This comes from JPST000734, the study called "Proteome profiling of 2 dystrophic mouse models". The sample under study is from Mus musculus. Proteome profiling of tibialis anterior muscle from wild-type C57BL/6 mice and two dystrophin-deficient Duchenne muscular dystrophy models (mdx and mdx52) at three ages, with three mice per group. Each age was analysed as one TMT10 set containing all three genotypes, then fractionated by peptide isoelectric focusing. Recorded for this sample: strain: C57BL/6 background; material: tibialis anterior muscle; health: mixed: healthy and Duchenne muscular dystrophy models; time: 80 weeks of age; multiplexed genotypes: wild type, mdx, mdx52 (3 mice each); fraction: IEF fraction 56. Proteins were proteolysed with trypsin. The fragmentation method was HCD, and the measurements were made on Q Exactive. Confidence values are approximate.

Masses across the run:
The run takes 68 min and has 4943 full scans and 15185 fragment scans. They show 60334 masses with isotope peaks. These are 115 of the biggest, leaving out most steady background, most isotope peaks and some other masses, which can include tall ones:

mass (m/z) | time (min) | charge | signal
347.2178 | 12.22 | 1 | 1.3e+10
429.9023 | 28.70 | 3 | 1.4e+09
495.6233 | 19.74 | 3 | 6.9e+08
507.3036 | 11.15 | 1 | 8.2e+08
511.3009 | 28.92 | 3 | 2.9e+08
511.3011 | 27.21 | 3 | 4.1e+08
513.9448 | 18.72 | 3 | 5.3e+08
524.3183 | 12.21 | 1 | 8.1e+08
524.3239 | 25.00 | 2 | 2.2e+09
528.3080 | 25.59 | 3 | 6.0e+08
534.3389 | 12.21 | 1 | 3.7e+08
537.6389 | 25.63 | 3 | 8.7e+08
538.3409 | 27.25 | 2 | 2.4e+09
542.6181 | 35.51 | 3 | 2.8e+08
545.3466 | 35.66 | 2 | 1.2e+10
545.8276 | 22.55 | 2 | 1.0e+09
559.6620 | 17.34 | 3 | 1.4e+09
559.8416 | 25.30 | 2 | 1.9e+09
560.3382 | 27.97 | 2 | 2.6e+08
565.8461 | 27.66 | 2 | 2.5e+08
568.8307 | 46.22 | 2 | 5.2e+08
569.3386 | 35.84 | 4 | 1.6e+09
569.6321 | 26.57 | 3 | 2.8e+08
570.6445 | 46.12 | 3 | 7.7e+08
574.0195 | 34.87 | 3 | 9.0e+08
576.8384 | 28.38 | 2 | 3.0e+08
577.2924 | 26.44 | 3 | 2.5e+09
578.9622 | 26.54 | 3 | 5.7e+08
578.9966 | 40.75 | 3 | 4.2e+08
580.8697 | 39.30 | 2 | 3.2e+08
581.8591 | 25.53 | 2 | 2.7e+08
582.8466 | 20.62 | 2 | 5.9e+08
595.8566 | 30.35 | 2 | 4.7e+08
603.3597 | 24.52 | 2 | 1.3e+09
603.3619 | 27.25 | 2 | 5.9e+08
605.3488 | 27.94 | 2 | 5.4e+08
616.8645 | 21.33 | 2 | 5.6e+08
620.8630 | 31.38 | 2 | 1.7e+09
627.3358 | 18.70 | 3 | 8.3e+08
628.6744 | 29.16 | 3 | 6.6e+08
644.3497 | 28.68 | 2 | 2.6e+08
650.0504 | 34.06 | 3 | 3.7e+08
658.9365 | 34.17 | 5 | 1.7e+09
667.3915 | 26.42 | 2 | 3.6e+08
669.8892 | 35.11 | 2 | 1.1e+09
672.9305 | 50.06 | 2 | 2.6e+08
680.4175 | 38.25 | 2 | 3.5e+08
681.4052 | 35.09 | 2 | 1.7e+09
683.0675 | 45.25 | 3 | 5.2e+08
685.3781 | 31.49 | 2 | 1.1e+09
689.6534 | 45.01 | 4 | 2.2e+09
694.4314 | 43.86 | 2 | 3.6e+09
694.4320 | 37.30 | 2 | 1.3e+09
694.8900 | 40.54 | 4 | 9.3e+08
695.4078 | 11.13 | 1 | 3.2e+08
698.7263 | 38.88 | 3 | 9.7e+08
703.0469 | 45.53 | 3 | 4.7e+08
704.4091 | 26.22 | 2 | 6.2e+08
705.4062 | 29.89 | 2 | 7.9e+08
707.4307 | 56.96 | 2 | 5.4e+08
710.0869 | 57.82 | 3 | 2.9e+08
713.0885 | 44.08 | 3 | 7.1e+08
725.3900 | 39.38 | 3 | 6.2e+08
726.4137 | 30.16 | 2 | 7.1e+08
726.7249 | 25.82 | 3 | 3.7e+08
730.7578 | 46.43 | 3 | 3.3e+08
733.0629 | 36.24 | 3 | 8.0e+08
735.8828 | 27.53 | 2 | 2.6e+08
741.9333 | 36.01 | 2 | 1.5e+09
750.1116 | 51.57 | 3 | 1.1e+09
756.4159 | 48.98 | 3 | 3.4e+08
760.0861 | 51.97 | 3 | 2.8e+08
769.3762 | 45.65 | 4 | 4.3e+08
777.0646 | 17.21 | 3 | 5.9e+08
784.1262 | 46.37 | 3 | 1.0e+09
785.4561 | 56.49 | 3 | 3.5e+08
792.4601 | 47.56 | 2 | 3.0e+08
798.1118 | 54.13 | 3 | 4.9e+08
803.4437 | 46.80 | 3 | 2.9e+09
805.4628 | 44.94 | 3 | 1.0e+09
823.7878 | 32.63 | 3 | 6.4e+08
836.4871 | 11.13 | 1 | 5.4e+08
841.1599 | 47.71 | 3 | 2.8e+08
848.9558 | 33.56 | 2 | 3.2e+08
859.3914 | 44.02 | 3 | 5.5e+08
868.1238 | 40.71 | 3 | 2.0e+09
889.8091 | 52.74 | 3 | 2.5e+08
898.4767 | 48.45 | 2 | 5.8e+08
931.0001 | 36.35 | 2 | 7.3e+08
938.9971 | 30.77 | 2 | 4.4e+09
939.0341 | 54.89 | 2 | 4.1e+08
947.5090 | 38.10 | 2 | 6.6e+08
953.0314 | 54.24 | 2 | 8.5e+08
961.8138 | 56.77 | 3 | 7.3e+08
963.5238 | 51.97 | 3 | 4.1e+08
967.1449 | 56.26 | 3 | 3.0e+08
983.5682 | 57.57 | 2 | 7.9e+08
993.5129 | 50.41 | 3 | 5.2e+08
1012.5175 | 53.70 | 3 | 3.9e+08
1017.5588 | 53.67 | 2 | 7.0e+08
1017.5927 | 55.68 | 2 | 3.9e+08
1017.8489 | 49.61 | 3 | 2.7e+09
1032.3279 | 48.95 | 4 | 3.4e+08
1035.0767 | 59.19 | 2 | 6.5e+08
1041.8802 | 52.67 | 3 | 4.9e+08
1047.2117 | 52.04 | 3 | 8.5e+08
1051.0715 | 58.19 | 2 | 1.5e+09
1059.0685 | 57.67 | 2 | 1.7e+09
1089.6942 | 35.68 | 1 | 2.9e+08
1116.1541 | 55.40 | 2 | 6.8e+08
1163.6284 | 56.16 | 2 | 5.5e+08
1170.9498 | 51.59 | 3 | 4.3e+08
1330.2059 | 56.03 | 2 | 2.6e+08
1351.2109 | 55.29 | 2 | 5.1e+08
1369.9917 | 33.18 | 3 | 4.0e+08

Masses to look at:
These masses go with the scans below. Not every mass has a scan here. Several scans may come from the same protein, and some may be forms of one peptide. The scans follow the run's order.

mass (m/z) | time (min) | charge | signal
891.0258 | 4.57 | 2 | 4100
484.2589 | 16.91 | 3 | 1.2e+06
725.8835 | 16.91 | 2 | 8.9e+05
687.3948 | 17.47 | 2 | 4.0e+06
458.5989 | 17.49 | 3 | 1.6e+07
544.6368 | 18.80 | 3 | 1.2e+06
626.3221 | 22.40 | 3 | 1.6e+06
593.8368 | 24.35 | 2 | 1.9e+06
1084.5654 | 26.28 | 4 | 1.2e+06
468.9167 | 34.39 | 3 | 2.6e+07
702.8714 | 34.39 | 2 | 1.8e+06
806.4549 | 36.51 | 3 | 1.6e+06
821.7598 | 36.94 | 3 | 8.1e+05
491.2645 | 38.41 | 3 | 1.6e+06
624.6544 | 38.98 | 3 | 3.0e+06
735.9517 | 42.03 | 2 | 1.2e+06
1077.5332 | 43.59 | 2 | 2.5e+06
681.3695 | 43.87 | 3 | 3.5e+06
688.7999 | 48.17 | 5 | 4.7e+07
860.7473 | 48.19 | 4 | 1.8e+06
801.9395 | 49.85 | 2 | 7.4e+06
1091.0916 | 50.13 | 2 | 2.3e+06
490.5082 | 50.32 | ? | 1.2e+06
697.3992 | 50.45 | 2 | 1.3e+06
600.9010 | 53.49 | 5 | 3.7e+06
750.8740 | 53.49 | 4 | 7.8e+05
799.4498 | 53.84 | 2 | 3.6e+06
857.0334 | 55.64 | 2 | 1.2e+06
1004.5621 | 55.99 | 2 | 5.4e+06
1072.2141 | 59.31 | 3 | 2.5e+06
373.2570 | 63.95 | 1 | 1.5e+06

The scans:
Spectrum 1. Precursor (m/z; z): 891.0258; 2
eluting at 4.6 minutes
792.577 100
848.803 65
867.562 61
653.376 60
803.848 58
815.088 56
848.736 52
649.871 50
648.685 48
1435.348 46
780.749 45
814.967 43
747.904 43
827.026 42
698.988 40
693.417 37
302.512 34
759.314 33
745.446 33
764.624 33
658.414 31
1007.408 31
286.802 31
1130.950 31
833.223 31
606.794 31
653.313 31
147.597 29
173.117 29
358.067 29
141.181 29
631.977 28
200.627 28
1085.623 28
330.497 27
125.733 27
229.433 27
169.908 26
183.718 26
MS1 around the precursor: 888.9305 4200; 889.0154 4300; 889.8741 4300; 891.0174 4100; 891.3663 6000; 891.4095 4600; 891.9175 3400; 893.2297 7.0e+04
Top candidate: unknown

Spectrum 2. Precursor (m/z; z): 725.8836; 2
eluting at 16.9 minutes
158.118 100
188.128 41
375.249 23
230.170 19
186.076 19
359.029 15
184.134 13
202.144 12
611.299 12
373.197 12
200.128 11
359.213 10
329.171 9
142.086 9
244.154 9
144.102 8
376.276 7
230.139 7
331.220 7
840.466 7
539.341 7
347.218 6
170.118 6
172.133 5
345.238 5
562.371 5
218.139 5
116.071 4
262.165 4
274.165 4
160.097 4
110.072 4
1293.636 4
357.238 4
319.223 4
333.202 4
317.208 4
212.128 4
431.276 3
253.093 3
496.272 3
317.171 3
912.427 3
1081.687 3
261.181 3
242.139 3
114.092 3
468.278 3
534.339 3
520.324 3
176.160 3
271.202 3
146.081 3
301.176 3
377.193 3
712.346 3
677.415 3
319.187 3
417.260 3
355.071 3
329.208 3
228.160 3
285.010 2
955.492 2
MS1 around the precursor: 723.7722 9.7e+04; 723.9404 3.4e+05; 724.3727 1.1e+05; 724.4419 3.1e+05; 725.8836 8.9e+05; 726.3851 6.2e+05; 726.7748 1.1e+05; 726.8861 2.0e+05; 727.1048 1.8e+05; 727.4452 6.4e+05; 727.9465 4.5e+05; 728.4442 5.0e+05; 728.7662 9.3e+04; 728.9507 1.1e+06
Top candidate: [+229.1629]-EHDTAEYK[+229.1629] - good
From: Tyrosine-protein phosphatase non-receptor type 6 (Ptpn6, P29351)
Peak assignments: y1 (376.276), y2 (539.341), y5 (840.466), y6 (955.492), b1 (359.213), b2 (496.272), b3 (611.299), b4 (712.346), b6 (912.427), a1 (331.220), a2 (468.278), imm(H) (110.072), whole tag (230.170)

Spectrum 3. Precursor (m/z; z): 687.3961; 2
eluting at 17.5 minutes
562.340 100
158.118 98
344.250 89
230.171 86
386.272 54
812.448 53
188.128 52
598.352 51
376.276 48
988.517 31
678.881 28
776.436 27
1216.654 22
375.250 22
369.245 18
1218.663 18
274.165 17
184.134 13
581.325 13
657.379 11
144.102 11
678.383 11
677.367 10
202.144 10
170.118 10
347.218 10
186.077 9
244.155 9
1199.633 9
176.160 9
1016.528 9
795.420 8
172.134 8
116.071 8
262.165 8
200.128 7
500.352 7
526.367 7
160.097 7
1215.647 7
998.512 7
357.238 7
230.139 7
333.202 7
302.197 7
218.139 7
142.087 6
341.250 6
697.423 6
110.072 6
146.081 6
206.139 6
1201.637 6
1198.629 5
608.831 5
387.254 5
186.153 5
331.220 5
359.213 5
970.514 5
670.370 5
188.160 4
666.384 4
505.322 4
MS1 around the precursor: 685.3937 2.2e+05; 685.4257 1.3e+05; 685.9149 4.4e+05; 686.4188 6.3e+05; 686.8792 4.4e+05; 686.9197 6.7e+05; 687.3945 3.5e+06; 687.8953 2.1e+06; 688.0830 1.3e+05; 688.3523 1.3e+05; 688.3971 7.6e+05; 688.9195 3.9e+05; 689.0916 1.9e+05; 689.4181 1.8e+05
Top candidate: [+229.1629]-RPDVDGEK[+229.1629] - firm
From: Small ribosomal subunit protein bS1m (Mrps28, Q9CY16)
Peak assignments: y1 (376.276), y2 (505.322), y3 (562.340), y4 (677.367), y5 (776.436), y7 (988.517), b1 (386.272), b3 (598.352), b4 (697.423), b5 (812.448), b7 (998.512), y7-H2O (970.514), b3-NH3 (581.325), b5-NH3 (795.420), precursor-H2O^2 (678.383), precursor-NH3^2 (678.881), whole tag (230.171)

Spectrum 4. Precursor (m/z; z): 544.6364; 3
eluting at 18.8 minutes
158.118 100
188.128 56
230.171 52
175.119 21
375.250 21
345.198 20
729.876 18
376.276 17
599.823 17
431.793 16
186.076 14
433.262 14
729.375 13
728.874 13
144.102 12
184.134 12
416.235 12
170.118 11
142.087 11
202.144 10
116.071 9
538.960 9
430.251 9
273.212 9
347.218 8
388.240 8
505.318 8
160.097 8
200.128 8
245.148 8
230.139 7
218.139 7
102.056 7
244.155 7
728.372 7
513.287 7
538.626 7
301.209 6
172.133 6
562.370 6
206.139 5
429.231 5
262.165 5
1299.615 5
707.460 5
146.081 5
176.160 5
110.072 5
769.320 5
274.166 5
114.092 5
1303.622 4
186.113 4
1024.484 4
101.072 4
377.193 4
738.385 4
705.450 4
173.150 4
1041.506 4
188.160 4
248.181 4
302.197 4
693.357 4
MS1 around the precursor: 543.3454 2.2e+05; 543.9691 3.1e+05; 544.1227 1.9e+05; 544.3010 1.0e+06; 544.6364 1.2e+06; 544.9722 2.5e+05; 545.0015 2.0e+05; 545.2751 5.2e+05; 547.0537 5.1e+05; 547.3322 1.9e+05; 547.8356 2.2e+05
Top candidate: unidentified

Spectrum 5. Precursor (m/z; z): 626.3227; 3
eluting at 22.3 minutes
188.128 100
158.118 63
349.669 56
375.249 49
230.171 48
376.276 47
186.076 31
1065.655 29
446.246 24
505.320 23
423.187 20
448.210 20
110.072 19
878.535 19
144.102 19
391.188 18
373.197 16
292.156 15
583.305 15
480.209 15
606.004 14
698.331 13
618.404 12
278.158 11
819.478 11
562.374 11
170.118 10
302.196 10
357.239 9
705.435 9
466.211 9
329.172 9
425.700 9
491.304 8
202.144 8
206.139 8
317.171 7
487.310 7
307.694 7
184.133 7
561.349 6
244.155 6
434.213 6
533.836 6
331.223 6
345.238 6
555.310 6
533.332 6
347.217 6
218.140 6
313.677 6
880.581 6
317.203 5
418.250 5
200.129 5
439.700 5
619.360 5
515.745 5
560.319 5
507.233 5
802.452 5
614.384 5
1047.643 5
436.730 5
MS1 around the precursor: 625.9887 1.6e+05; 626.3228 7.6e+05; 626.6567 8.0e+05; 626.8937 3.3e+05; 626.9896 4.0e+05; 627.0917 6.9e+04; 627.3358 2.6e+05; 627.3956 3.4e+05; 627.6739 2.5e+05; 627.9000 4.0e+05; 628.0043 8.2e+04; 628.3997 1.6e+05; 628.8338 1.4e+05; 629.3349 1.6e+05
Top candidate: [+229.1629]-SEHDM[+15.9949]NVNSLEK[+229.1629] - firm
From: Microtubule-actin cross-linking factor 1, isoforms 1/2/3/4 (Macf1, Q9QXZ0)
Peak assignments: y1 (376.276), y2 (505.320), y3 (618.404), y4 (705.435), y5 (819.478), b1 (317.203), b2 (446.246), b3 (583.305), b3^2 (292.156), b4 (698.331), b4^2 (349.669), b5^2 (423.187), b6^2 (480.209), y2-H2O (487.310), y2-H2O^2 (244.155), y5-NH3 (802.452), a2 (418.250), a3 (555.310), imm(H) (110.072), whole tag (230.171)

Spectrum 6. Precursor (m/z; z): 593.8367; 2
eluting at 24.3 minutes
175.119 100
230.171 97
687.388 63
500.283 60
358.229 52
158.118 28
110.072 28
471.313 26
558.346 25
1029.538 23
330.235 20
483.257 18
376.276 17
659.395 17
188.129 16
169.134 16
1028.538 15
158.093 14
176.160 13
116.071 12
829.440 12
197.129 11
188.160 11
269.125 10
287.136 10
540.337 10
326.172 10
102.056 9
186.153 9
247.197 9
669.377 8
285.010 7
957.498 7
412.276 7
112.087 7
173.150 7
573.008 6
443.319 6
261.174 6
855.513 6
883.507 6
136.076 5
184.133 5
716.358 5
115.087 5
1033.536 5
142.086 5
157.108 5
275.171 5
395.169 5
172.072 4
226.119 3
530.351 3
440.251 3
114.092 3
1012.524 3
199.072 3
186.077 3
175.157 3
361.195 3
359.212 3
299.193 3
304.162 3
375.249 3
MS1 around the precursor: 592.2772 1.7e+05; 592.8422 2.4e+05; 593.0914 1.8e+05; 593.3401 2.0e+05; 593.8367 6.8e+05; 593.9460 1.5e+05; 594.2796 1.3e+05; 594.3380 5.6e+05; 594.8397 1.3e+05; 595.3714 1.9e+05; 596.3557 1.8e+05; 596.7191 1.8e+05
Top candidate: [+229.1629]-QLSEPVER - firm
From: La-related protein 4B (Larp4b, Q6A0A2)
Peak assignments: y1 (175.119), y2 (304.162), y4 (500.283), y6 (716.358), y7 (829.440), b1 (358.229), b2 (471.313), b3 (558.346), b4 (687.388), b6 (883.507), y1-H2O (157.108), y1-NH3 (158.093), y2-NH3 (287.136), y4-NH3 (483.257), b3-H2O (540.337), b4-H2O (669.377), a1 (330.235), a2 (443.319), a3 (530.351), a4 (659.395), a6 (855.513), internal PV-CO (169.134), internal PV (197.129), internal EPV (326.172), imm(E) (102.056), imm(R-NH3) (112.087), whole tag (230.171)

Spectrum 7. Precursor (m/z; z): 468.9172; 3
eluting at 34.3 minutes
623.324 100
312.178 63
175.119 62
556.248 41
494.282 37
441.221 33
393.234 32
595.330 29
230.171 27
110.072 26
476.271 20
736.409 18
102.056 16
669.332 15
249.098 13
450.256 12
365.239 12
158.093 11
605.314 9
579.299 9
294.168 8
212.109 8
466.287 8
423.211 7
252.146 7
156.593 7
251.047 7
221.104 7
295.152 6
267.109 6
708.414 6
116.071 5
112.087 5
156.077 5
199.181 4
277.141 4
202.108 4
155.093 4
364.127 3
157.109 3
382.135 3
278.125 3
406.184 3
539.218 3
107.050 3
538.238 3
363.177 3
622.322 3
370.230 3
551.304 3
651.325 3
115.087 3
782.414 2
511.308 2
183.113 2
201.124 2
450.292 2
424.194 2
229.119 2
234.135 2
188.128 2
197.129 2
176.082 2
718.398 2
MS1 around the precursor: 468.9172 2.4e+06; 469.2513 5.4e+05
Top candidate: [+229.1629]-YTELLDEHR - firm
From: Beta-taxilin (Txlnb, Q8VBT1)
Peak assignments: y1 (175.119), y2 (312.178), y2^2 (156.593), y3 (441.221), y4 (556.248), y5 (669.332), y6 (782.414), b1 (393.234), b2 (494.282), b3 (623.324), b4 (736.409), y1-H2O (157.109), y1-NH3 (158.093), y2-H2O (294.168), y2-NH3 (295.152), y3-H2O (423.211), y3-NH3 (424.194), y3-H2O^2 (212.109), y4-H2O (538.238), y4-NH3 (539.218), y5-H2O (651.325), b2-H2O (476.271), b3-H2O (605.314), b4-H2O (718.398), a1 (365.239), a2 (466.287), a3 (595.330), a4 (708.414), internal LD-CO (201.124), internal LD (229.119), internal EH-H2O (249.098), internal EH (267.109), internal DEH-H2O (364.127), internal DEH (382.135), imm(E) (102.056), imm(H) (110.072), imm(R-NH3) (112.087), whole tag (230.171)

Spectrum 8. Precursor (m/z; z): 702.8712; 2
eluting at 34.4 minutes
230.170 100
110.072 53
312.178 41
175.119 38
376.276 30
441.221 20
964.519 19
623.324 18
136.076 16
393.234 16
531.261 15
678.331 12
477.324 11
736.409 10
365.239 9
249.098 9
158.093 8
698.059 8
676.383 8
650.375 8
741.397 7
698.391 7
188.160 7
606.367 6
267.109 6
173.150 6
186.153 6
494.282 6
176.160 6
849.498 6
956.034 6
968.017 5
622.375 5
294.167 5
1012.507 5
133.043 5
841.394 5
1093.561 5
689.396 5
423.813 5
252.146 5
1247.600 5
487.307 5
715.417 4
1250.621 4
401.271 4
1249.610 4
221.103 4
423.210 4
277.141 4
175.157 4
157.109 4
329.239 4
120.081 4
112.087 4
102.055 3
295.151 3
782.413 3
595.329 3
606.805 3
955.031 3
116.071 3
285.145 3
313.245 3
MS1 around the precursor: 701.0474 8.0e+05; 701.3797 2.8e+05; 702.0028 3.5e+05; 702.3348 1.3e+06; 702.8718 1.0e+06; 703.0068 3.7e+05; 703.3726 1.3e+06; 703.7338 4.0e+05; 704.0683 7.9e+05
The same neutral mass as scan 7, at another charge and at about the same time. Recurring here: that scan's b1, b2, b3, b4, y1, y2, y3 and y6.
Top candidate: [+229.1629]-YTELLDEHR - firm
From: Beta-taxilin (Txlnb, Q8VBT1)
Peak assignments: y1 (175.119), y2 (312.178), y3 (441.221), y6 (782.413), y8 (1012.507), b1 (393.234), b2 (494.282), b3 (623.324), b4 (736.409), b5 (849.498), b6 (964.519), b7 (1093.561), y1-H2O (157.109), y1-NH3 (158.093), y2-H2O (294.167), y2-NH3 (295.151), y3-H2O (423.210), b8-H2O^2 (606.805), a1 (365.239), a3 (595.329), internal EH-H2O (249.098), internal EH (267.109), imm(E) (102.055), imm(H) (110.072), imm(R-NH3) (112.087), imm(Y) (136.076), whole tag (230.170)
Probably mixed in: [+229.1629]-GEDFYC[+57.0215]VTC[+57.0215]HETK[+229.1629] [z=3] - y1 (376.276), y2 (477.324), b3 (531.261), y3 (606.367), b4 (678.331), b5 (841.394)

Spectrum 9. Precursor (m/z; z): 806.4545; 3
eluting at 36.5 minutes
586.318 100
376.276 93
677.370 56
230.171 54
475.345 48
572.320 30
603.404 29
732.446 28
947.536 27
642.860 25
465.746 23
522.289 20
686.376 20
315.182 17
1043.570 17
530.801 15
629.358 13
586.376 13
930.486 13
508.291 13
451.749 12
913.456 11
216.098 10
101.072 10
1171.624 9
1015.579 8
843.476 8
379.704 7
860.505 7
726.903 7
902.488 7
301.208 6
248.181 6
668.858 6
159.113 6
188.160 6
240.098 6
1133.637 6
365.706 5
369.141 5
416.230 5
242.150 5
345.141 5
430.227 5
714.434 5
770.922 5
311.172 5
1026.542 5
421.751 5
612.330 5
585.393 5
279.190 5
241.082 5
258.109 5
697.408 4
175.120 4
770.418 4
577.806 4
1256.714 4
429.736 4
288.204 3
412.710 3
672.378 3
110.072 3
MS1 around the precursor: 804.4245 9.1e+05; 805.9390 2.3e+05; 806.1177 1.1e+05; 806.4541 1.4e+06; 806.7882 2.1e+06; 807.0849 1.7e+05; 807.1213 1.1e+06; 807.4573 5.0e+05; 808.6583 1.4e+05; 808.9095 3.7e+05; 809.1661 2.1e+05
Top candidate: [+229.1629]-QRDETALQLSVSQEQVK[+229.1629] - firm
From: Thyroid hormone receptor interactor 11 (Trip11, E9Q512)
Peak assignments: y1 (376.276), y2 (475.345), y3 (603.404), y4 (732.446), y5 (860.505), y6 (947.536), y8 (1133.637), b3 (629.358), b3^2 (315.182), b4^2 (379.704), b5^2 (430.227), b6 (930.486), b6^2 (465.746), b7 (1043.570), b7^2 (522.289), b8 (1171.624), b8^2 (586.318), b9^2 (642.860), b10^2 (686.376), y3-H2O (585.393), y3-NH3 (586.376), y4-H2O (714.434), y5-NH3 (843.476), y5-H2O^2 (421.751), b3-NH3 (612.330), b6-NH3 (913.456), b7-NH3 (1026.542), b8-NH3^2 (577.806), b10-H2O^2 (677.370), b11-H2O^2 (726.903), b12-H2O^2 (770.418), a6 (902.488), a7 (1015.579), internal SQ (216.098), internal QE-H2O (240.098), internal LQ (242.150), internal QE (258.109), internal SQE (345.141), imm(Q) (101.072), whole tag (230.171), b12-H2O^2 M+1 (770.922)

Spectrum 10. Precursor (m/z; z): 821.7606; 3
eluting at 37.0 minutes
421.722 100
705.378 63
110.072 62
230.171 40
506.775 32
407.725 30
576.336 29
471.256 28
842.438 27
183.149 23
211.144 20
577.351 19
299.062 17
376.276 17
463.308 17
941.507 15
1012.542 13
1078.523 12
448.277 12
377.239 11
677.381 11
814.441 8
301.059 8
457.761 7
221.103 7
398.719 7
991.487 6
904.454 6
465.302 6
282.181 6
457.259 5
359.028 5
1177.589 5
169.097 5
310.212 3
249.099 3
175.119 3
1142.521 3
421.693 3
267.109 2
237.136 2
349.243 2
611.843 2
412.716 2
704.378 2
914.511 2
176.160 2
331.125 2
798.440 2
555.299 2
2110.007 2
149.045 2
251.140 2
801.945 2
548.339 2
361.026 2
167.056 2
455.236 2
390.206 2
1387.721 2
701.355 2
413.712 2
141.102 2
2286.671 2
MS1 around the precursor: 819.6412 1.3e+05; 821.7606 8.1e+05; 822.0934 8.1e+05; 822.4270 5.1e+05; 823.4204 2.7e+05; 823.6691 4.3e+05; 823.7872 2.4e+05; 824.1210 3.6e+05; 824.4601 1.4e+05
Top candidate: [+229.1629]-FAQEHVAPLVSSM[+15.9949]DENSK[+229.1629] - firm
From: Short/branched chain specific acyl-CoA dehydrogenase, mitochondrial (Acadsb, Q9DBL1)
Peak assignments: y1 (376.276), y2 (463.308), y3 (577.351), y8 (1142.521), b1 (377.239), b2 (448.277), b3 (576.336), b4 (705.378), b5 (842.438), b5^2 (421.722), b6 (941.507), b6^2 (471.256), b7 (1012.542), b7^2 (506.775), b8^2 (555.299), b9^2 (611.843), y6-CH4SO (904.454), y7-CH4SO (991.487), y8-CH4SO (1078.523), y9-CH4SO (1177.589), y11-CH4SO (1387.721), b5-H2O^2 (412.716), a1 (349.243), a3 (548.339), a4 (677.381), a5 (814.441), internal AP-CO (141.102), internal AP (169.097), internal PL-CO (183.149), internal PL (211.144), internal HV (237.136), internal EH-H2O (249.099), internal EH (267.109), internal APL (282.181), internal PLV (310.212), internal ENS (331.125), imm(H) (110.072), whole tag (230.171)

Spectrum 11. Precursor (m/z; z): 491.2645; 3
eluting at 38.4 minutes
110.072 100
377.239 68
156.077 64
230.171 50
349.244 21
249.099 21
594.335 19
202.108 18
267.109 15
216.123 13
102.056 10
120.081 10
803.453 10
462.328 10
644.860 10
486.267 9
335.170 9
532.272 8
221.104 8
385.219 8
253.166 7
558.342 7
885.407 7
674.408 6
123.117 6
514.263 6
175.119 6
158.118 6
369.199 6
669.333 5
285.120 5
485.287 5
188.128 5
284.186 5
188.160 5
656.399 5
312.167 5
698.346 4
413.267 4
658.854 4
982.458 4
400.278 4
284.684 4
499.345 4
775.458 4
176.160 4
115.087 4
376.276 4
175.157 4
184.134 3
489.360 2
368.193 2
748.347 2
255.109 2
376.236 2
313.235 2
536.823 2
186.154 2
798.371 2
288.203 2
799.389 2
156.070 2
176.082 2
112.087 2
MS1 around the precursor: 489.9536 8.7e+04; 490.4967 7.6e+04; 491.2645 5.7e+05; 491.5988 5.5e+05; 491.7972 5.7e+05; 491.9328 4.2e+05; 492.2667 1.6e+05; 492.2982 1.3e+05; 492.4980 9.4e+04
Top candidate: [+229.1629]-FLPSELRDEH - firm
From: Talin-1 (Tln1, P26039)
Peak assignments: y1 (156.077), y2 (285.120), y5 (669.333), y5^2 (335.170), y6 (798.371), y7 (885.407), y8 (982.458), b1 (377.239), b4 (674.408), b5 (803.453), b7^2 (536.823), b8^2 (594.335), b9^2 (658.854), y2-H2O (267.109), b4-H2O (656.399), a1 (349.244), a2 (462.328), a5 (775.458), internal LRD (385.219), internal SELR (486.267), internal ELRD (514.263), internal PSELRD (698.346), imm(E) (102.056), imm(H) (110.072), imm(R-NH3) (112.087), imm(F) (120.081), whole tag (230.171)

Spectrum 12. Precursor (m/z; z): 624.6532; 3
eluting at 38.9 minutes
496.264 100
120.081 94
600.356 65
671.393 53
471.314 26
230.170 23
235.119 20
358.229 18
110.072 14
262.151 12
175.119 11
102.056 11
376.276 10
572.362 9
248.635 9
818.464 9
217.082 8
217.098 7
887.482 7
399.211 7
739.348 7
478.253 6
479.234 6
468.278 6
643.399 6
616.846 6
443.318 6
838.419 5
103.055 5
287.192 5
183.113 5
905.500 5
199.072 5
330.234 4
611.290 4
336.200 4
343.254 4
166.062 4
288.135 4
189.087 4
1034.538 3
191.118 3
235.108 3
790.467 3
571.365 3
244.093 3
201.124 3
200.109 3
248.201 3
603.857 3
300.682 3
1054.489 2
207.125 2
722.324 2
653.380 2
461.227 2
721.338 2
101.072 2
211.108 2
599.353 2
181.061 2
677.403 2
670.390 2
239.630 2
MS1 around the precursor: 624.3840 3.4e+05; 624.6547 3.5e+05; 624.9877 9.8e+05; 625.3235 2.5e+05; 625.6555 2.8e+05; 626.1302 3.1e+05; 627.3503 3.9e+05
Top candidate: [+229.1629]-GALEAFSEVQDPHSR - firm
From: Neutrophil cytosol factor 2 (Ncf2, O70145)
Peak assignments: y1 (175.119), y2 (262.151), y3 (399.211), y3^2 (200.109), y4 (496.264), y4^2 (248.635), y5 (611.290), y6 (739.348), y7 (838.419), y9 (1054.489), b1 (287.192), b2 (358.229), b3 (471.314), b4 (600.356), b5 (671.393), b6 (818.464), b7 (905.500), b8 (1034.538), y4-H2O (478.253), y4-NH3 (479.234), y4-H2O^2 (239.630), y6-H2O (721.338), y6-NH3 (722.324), b5-H2O (653.380), b7-H2O (887.482), a2 (330.234), a3 (443.318), a4 (572.362), a5 (643.399), a6 (790.467), internal SE-CO (189.087), internal SE-H2O (199.072), internal PH-CO (207.125), internal SE (217.082), internal FS-H2O (217.098), internal FS (235.108), internal PH (235.119), internal QD (244.093), imm(Q) (101.072), imm(E) (102.056), imm(H) (110.072), imm(F) (120.081), whole tag (230.170)

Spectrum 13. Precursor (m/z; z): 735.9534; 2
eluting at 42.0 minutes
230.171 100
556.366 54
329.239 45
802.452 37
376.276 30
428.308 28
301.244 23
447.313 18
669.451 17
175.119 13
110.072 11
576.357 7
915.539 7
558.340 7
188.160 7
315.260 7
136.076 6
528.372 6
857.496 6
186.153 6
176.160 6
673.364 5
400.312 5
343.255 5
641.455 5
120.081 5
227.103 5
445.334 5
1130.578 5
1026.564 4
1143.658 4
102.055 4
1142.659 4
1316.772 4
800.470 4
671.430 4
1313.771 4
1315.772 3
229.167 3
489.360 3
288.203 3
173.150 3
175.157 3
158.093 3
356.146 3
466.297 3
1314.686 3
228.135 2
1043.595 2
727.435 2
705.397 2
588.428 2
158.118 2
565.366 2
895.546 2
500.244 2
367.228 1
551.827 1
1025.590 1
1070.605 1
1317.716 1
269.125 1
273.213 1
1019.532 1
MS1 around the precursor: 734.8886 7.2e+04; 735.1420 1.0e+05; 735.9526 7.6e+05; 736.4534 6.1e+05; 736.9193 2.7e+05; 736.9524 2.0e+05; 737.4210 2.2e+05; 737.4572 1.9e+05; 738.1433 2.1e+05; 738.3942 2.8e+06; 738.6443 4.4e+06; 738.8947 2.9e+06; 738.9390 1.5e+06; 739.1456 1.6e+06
Top candidate: [+229.1629]-VVQLPEEAK[+229.1629] - firm
From: Ankyrin repeat and SOCS box protein 10 (Asb10, Q91ZT7)
Peak assignments: y1 (376.276), y2 (447.313), y3 (576.357), y4 (705.397), y5 (802.452), y6 (915.539), y7 (1043.595), y8 (1142.659), b1 (329.239), b2 (428.308), b3 (556.366), b4 (669.451), b6 (895.546), y3-H2O (558.340), y7-H2O (1025.590), y7-NH3 (1026.564), a1 (301.244), a2 (400.312), a3 (528.372), a4 (641.455), precursor-NH3^2 (727.435), internal PE (227.103), internal VQ (228.135), internal PEE (356.146), imm(E) (102.055), whole tag (230.171), y8 M+1 (1143.658)

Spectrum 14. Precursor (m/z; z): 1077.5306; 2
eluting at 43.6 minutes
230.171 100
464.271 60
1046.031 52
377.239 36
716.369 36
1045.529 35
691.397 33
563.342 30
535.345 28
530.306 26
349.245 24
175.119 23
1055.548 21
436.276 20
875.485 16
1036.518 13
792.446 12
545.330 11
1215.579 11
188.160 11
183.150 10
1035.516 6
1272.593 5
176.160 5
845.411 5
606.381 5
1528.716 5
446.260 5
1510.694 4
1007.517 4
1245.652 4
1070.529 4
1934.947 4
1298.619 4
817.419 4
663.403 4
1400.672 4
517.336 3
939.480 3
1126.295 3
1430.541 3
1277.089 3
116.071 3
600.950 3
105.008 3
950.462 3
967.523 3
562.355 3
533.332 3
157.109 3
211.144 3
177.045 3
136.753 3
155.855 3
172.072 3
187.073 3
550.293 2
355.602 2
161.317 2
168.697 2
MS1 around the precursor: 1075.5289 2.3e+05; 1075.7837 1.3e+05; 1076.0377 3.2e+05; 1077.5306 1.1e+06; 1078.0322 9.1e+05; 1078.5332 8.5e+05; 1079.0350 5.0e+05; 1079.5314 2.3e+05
Top candidate: [+229.1629]-FSVQTM[+15.9949]C[+57.0215]PIEGEGNIAR - firm
From: Aminoacyl tRNA synthase complex-interacting multifunctional protein 2 (Aimp2, Q8R010)
Peak assignments: y1 (175.119), y5 (530.306), y7 (716.369), y8 (845.411), y10 (1055.548), y11 (1215.579), b1 (377.239), b2 (464.271), b3 (563.342), b4 (691.397), b5 (792.446), b6 (939.480), y1-H2O (157.109), y12-CH4SO (1298.619), b2-H2O (446.260), b3-H2O (545.330), b6-CH4SO (875.485), b7-CH4SO (1035.516), b9-CH4SO (1245.652), a1 (349.245), a2 (436.276), a3 (535.345), a4 (663.403), precursor-CH4SO^2 (1045.529), internal GN (172.072), internal PI-CO (183.150), internal EG (187.073), internal PI (211.144), whole tag (230.171), precursor-CH4SO^2 M+1 (1046.031)

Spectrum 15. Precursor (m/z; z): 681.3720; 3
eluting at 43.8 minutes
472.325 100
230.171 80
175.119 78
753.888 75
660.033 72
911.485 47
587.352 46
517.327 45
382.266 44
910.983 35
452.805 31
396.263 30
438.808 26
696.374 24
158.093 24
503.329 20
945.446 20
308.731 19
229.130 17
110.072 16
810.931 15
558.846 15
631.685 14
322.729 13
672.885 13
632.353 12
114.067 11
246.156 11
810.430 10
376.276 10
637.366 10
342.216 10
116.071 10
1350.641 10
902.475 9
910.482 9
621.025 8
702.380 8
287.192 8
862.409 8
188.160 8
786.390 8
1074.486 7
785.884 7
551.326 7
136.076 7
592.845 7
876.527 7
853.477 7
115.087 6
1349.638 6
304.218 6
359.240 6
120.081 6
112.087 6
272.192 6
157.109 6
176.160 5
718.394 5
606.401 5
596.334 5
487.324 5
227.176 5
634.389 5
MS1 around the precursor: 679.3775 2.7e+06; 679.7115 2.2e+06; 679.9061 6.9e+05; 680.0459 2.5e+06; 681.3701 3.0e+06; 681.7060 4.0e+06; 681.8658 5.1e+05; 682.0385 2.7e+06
Top candidate: [+229.1629]-GK[+229.1629]FLEM[+15.9949]C[+57.0215]DDLLAR - good
From: Heat shock 70 kDa protein 4 (Hspa4, Q61316)
Peak assignments: y1 (175.119), y2 (246.156), y3 (359.240), y4 (472.325), y5 (587.352), y6 (702.380), y7 (862.409), b1 (287.192), b2^2 (322.729), b3^2 (396.263), b4^2 (452.805), b5^2 (517.327), b9^2 (785.884), y1-H2O (157.109), y1-NH3 (158.093), y2-NH3 (229.130), y3-NH3 (342.216), y8-CH4SO (945.446), y9-CH4SO (1074.486), precursor-CH4SO^3 (660.033), imm(R-NH3) (112.087), imm(F) (120.081), whole tag (230.171), b9^2 M+1 (786.390)

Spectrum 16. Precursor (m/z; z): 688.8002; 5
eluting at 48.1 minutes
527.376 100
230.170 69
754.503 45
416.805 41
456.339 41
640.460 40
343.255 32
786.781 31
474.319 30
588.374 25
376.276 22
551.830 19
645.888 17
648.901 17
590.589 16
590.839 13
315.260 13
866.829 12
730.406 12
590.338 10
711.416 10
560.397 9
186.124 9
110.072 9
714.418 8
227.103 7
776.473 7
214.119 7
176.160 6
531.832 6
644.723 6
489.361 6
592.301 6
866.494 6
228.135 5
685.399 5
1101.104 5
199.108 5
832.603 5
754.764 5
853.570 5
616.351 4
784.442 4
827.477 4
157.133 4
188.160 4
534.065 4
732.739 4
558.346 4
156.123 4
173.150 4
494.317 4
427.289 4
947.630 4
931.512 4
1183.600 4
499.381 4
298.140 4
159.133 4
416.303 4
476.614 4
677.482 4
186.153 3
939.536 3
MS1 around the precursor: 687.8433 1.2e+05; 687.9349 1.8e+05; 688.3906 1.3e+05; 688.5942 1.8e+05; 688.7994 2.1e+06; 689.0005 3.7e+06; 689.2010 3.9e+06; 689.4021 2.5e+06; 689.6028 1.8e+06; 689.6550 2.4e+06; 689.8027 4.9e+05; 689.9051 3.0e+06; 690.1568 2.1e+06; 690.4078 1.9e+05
Top candidate: [+229.1629]-IIAINVNDPEAEK[+229.1629]FHDIDDVK[+229.1629]K[+229.1629] - firm
From: Inorganic pyrophosphatase 2, mitochondrial (Ppa2, Q91VM9)
Peak assignments: y1 (376.276), y3 (832.603), y3^2 (416.805), y4 (947.630), y4^2 (474.319), y5^2 (531.832), y6^2 (588.374), y7^2 (645.888), y8^2 (714.418), y8^3 (476.614), y10^3 (644.723), y12^3 (711.416), y14^3 (786.781), b1 (343.255), b2 (456.339), b3 (527.376), b4 (640.460), b5 (754.503), b6 (853.570), a1 (315.260), a3 (499.381), precursor-NH3^5 (685.399), internal NV-CO (186.124), internal PE-CO (199.108), internal NV (214.119), internal PE (227.103), internal IN (228.135), internal PEA (298.140), internal AEK[+229.1629] (558.346), internal PEAEK[+229.1629] (784.442), internal PEAEK[+229.1629]F (931.512), imm(H) (110.072), whole tag (230.170)

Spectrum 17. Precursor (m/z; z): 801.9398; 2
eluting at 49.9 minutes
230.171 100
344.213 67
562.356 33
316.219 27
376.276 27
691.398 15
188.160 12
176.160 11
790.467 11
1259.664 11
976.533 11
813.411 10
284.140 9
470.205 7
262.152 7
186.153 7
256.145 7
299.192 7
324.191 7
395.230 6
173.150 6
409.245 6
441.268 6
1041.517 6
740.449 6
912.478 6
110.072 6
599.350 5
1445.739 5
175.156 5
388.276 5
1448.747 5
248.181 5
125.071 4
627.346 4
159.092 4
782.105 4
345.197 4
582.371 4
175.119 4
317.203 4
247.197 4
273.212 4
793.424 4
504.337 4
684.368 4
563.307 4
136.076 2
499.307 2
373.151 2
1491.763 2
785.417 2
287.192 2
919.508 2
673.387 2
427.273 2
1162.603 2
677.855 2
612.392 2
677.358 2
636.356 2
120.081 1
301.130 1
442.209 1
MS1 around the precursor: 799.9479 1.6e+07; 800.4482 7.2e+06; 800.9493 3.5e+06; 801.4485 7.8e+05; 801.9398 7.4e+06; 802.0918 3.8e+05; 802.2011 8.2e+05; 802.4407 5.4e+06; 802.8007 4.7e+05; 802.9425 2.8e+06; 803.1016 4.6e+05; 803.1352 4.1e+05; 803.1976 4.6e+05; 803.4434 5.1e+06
Top candidate: [+229.1629]-NPWGEVEWK[+229.1629] - firm
From: Calpain-1 catalytic subunit (Capn1, O35350)
Peak assignments: y1 (376.276), y2 (562.356), y3 (691.398), y4 (790.467), y5 (919.508), y6 (976.533), y7 (1162.603), y8 (1259.664), b1 (344.213), b2 (441.268), b3 (627.346), b4 (684.368), b5 (813.411), b6 (912.478), b7 (1041.517), y3-H2O (673.387), a1 (316.219), a3 (599.350), a5 (785.417), precursor-NH3^2 (793.424), internal PW-CO (256.145), internal PW (284.140), internal WGE (373.151), internal PWGE (470.205), imm(W) (159.092), whole tag (230.171)

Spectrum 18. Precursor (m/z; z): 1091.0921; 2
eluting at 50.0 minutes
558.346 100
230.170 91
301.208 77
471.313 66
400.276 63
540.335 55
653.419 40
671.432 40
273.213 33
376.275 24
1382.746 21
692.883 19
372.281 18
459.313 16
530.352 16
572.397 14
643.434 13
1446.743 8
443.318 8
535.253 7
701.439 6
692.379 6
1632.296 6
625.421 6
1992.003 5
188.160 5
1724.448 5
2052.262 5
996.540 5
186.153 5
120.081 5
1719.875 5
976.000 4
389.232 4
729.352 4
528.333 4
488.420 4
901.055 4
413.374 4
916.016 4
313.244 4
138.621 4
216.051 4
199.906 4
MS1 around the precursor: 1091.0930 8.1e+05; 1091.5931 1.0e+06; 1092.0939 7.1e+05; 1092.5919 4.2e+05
Top candidate: [+229.1629]-AVASLPPEQM[+15.9949]FELM[+15.9949]K[+229.1629] - good
From: Cleavage stimulation factor subunit 2 (Cstf2, Q8BIQ5) (or a close relative)
Peak assignments: y1 (376.275), b1 (301.208), b2 (400.276), b3 (471.313), b4 (558.346), b5 (671.432), y2-CH4SO (459.313), y3-CH4SO (572.397), y4-CH4SO (701.439), b4-H2O (540.335), b5-H2O (653.419), a1 (273.213), a2 (372.281), a3 (443.318), a4 (530.352), a5 (643.434), imm(F) (120.081), whole tag (230.170)

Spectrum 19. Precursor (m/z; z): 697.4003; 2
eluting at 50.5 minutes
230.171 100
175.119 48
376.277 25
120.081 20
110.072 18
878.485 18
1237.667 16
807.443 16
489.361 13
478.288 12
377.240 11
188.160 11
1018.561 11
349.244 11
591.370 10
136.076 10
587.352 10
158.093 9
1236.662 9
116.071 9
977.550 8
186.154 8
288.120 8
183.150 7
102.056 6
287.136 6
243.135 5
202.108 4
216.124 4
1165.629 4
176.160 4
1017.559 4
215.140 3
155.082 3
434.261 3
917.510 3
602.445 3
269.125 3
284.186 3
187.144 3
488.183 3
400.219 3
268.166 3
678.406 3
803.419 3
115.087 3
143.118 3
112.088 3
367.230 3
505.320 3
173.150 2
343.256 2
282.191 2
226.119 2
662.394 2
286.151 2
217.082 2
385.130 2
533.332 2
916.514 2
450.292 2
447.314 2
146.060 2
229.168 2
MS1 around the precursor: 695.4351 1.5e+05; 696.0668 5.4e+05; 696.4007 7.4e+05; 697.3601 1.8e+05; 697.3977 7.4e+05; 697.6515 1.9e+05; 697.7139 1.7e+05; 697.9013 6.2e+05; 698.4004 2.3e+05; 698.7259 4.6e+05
Top candidate: [+229.1629]-FTISEAVLER - firm
From: LIM and calponin homology domains-containing protein 1 (Limch1, Q3UH68)
Peak assignments: y1 (175.119), y5 (587.352), y7 (803.419), y8 (916.514), y9 (1017.559), b1 (377.240), b2 (478.288), b3 (591.370), b4 (678.406), b5 (807.443), b6 (878.485), b7 (977.550), y1-NH3 (158.093), y2-H2O (286.151), y2-NH3 (287.136), y3-NH3 (400.219), a1 (349.244), a2 (450.292), internal SEA (288.120), imm(E) (102.056), imm(R-NH3) (112.088), imm(F) (120.081), whole tag (230.171)

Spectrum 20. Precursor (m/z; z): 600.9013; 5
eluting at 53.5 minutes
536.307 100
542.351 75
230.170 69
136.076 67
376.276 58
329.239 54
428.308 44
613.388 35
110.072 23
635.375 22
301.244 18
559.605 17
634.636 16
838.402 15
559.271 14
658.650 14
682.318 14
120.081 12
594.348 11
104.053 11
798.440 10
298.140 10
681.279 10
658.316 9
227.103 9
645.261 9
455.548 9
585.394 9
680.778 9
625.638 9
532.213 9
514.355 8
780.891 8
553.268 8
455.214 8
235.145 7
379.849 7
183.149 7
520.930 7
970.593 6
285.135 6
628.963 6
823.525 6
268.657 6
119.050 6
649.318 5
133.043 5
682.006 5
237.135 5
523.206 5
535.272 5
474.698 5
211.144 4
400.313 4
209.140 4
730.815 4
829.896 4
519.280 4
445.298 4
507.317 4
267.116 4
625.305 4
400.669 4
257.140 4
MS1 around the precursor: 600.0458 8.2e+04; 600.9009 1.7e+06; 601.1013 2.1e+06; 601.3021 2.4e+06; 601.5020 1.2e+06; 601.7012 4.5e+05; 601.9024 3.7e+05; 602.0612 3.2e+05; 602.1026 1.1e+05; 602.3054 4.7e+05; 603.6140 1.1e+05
Top candidate: [+229.1629]-VVNAPIFHVNSDDPEAVMYVC[+57.0215]K[+229.1629] + a calcium ion in place of two protons (+37.947 Da) (site open) - good
From: 2-oxoglutarate dehydrogenase complex component E1 (Ogdh, Q60597)
Peak assignments: y1 (376.276), y2 (536.307), y2^2 (268.657), y3 (635.375), y4 (798.440), b1 (329.239), b2 (428.308), b3 (542.351), b4 (613.388), b6 (823.525), b7 (970.593), b12^2 (780.891), b13^2 (838.402), y2-NH3 (519.280), b13-NH3^2 (829.896), a1 (301.244), a2 (400.313), a3 (514.355), a4 (585.394), internal PI-CO (183.149), internal HV-CO (209.140), internal PI (211.144), internal PE (227.103), internal HV (237.135), internal FH-CO (257.140), internal FH (285.135), internal PEA (298.140), imm(M) (104.053), imm(H) (110.072), imm(F) (120.081), imm(C(cam)) (133.043), imm(Y) (136.076), whole tag (230.170)

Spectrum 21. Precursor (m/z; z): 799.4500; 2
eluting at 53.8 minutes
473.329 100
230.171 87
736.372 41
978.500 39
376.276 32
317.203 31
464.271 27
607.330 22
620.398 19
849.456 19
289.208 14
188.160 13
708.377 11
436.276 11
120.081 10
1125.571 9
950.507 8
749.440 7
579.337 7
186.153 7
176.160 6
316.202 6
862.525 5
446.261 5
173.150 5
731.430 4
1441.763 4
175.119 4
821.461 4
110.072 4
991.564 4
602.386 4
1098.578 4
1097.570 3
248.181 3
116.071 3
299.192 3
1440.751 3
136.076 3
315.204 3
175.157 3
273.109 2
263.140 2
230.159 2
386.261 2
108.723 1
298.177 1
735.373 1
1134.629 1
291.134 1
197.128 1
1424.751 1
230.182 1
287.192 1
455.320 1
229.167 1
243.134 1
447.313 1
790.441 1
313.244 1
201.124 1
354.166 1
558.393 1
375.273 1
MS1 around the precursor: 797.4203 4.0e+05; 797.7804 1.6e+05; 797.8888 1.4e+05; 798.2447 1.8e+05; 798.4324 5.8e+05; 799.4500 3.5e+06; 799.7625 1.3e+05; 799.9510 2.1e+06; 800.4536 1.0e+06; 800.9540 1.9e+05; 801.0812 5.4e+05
Top candidate: [+229.1629]-SFE[+14.0157]ELEFPK[+229.1629] - good
From: Phosphorylase b kinase regulatory subunit beta (Phkb, Q7TSH2)
Peak assignments: y1 (376.276), y2 (473.329), y3 (620.398), y4 (749.440), y5 (862.525), y6 (991.564), y7 (1134.629), b1 (317.203), b2 (464.271), b3 (607.330), b4 (736.372), b5 (849.456), b6 (978.500), b7 (1125.571), y2-H2O (455.320), y3-H2O (602.386), y4-H2O (731.430), b2-H2O (446.261), a1 (289.208), a2 (436.276), a3 (579.337), a4 (708.377), a5 (821.461), a6 (950.507), a7 (1097.570), precursor-H2O^2 (790.441), internal EL (243.134), internal FE[+14.0157]-CO (263.140), internal E[+14.0157]E (273.109), internal FE[+14.0157] (291.134), imm(F) (120.081), whole tag (230.171), a7 M+1 (1098.578)

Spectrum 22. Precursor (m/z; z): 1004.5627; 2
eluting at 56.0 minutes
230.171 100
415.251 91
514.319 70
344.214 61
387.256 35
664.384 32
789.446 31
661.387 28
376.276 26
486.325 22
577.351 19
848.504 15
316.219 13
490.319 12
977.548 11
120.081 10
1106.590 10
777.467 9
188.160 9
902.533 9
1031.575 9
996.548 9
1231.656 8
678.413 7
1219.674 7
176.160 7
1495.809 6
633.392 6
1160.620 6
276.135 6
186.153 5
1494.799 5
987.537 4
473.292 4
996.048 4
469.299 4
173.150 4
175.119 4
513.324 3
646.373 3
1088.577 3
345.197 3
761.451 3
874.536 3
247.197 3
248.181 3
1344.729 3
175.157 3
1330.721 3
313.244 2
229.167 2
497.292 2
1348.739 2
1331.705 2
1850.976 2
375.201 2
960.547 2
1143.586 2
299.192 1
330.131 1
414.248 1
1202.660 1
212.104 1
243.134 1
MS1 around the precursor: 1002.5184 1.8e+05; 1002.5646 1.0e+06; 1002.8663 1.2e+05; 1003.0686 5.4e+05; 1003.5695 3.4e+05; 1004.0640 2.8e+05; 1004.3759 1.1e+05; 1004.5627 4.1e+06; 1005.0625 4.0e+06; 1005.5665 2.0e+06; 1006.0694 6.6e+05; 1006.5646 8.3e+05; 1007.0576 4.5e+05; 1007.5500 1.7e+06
Top candidate: [+229.1629]-NAVFQLEEALSSNK[+229.1629] - firm
From: Ubiquitin-like modifier-activating enzyme 6 (Uba6, Q8C7R4)
Peak assignments: y1 (376.276), y2 (490.319), y3 (577.351), y4 (664.384), y5 (777.467), y6 (848.504), y7 (977.548), y8 (1106.590), y9 (1219.674), y11 (1494.799), b1 (344.214), b2 (415.251), b3 (514.319), b4 (661.387), b5 (789.446), b6 (902.533), b7 (1031.575), b8 (1160.620), b9 (1231.656), b10 (1344.729), y2-NH3 (473.292), y4-H2O (646.373), y8-H2O (1088.577), b3-NH3 (497.292), b8-NH3 (1143.586), a1 (316.219), a2 (387.256), a3 (486.325), a4 (633.392), a5 (761.451), a6 (874.536), precursor-NH3^2 (996.048), internal LE (243.134), internal FQ (276.135), internal EEA (330.131), internal VFQ (375.201), imm(F) (120.081), whole tag (230.171), precursor-NH3^2 M+1 (996.548), y11 M+1 (1495.809)

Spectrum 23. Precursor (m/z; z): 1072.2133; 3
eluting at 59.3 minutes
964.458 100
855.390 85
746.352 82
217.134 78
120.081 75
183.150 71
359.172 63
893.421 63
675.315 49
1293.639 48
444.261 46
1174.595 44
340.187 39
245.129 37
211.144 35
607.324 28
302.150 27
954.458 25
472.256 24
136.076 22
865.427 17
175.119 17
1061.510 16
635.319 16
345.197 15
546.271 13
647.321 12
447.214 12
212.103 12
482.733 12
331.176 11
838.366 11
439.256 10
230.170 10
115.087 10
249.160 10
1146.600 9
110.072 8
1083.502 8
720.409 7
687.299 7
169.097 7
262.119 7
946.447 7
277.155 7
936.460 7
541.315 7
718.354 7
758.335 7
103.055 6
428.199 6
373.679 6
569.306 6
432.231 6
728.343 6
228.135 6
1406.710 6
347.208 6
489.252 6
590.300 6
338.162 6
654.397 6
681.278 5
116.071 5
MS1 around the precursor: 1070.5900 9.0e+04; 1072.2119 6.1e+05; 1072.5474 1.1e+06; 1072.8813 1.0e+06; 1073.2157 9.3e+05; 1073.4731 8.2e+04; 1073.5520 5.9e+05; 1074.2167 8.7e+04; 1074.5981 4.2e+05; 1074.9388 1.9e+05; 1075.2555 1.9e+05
Top candidate: [+229.1629]-DSGGEAFAPIPFGGIYLPLEVPASQC[+57.0215]HR - firm
From: OTU domain-containing protein 7B (Otud7b, B2RUR8)
Peak assignments: y1 (175.119), y5 (687.299), y6 (758.335), y7 (855.390), y7^2 (428.199), y8 (954.458), y9 (1083.502), y11 (1293.639), y11^2 (647.321), y12 (1406.710), b1 (345.197), b2 (432.231), b3 (489.252), b4 (546.271), b5 (675.315), b6 (746.352), b7 (893.421), b8 (964.458), b9 (1061.510), b10 (1174.595), y7-NH3 (838.366), b6-H2O (728.343), b8-H2O (946.447), a6 (718.354), a7 (865.427), a8 (936.460), a10 (1146.600), internal AP (169.097), internal PI-CO (183.150), internal PI (211.144), internal PF-CO (217.134), internal GGI (228.135), internal PF (245.129), internal IY-CO (249.160), internal FGG (262.119), internal IY (277.155), internal PFG (302.150), internal PLE (340.187), internal PFGG (359.172), internal PLEV (439.256), internal PFGGI (472.256), internal PIPFGG (569.306), internal PFGGIY (635.319), internal PASQC[+57.0215]H (681.278), imm(H) (110.072), imm(F) (120.081), imm(Y) (136.076), whole tag (230.170)

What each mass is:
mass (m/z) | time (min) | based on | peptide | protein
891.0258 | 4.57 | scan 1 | unassigned | -
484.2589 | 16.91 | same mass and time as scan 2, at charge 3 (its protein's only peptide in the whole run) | [+229.1629]-EHDTAEYK[+229.1629] | Ptpn6 (rests on one peptide)
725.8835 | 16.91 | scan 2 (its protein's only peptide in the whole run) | [+229.1629]-EHDTAEYK[+229.1629] | Ptpn6 (rests on one peptide)
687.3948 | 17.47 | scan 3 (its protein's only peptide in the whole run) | [+229.1629]-RPDVDGEK[+229.1629] | Mrps28 (rests on one peptide)
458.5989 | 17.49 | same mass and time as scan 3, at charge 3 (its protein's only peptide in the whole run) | [+229.1629]-RPDVDGEK[+229.1629] | Mrps28 (rests on one peptide)
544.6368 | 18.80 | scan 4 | unassigned | -
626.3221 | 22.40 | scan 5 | [+229.1629]-SEHDM[+15.9949]NVNSLEK[+229.1629] | Macf1
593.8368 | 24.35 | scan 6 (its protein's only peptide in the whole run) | [+229.1629]-QLSEPVER | Larp4b (rests on one peptide)
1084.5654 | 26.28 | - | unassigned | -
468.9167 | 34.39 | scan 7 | [+229.1629]-YTELLDEHR | Txlnb
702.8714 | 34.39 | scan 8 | [+229.1629]-YTELLDEHR | Txlnb
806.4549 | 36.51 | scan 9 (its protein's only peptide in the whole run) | [+229.1629]-QRDETALQLSVSQEQVK[+229.1629] | Trip11 (rests on one peptide)
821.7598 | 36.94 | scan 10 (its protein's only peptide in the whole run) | [+229.1629]-FAQEHVAPLVSSM[+15.9949]DENSK[+229.1629] | Acadsb (rests on one peptide)
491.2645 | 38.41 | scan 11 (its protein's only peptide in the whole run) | [+229.1629]-FLPSELRDEH | Tln1 (rests on one peptide)
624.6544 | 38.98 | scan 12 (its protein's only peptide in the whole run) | [+229.1629]-GALEAFSEVQDPHSR | Ncf2 (rests on one peptide)
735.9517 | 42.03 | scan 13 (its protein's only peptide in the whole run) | [+229.1629]-VVQLPEEAK[+229.1629] | Asb10 (rests on one peptide)
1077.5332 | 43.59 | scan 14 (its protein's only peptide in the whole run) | [+229.1629]-FSVQTM[+15.9949]C[+57.0215]PIEGEGNIAR | Aimp2 (rests on one peptide)
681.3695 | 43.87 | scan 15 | [+229.1629]-GK[+229.1629]FLEM[+15.9949]C[+57.0215]DDLLAR | Hspa4
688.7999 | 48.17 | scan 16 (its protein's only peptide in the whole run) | [+229.1629]-IIAINVNDPEAEK[+229.1629]FHDIDDVK[+229.1629]K[+229.1629] | Ppa2 (rests on one peptide)
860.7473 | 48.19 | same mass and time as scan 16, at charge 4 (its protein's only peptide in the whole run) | [+229.1629]-IIAINVNDPEAEK[+229.1629]FHDIDDVK[+229.1629]K[+229.1629] | Ppa2 (rests on one peptide)
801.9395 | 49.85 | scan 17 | [+229.1629]-NPWGEVEWK[+229.1629] | Capn1
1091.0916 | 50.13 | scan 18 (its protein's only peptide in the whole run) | [+229.1629]-AVASLPPEQM[+15.9949]FELM[+15.9949]K[+229.1629] | Cstf2 (or a close relative) (rests on one peptide)
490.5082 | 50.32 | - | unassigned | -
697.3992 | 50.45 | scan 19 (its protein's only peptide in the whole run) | [+229.1629]-FTISEAVLER | Limch1 (rests on one peptide)
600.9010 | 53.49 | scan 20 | [+229.1629]-VVNAPIFHVNSDDPEAVMYVC[+57.0215]K[+229.1629] plus a calcium ion in place of two protons (+37.947 Da), site not determined | Ogdh
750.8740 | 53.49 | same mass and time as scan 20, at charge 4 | [+229.1629]-VVNAPIFHVNSDDPEAVMYVC[+57.0215]K[+229.1629] plus a calcium ion in place of two protons (+37.947 Da), site not determined | Ogdh
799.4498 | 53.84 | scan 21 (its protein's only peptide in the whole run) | [+229.1629]-SFE[+14.0157]ELEFPK[+229.1629] | Phkb (rests on one peptide)
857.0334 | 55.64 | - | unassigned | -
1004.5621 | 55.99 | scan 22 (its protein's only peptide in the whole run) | [+229.1629]-NAVFQLEEALSSNK[+229.1629] | Uba6 (rests on one peptide)
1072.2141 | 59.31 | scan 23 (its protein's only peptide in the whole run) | [+229.1629]-DSGGEAFAPIPFGGIYLPLEVPASQC[+57.0215]HR | Otud7b (rests on one peptide)
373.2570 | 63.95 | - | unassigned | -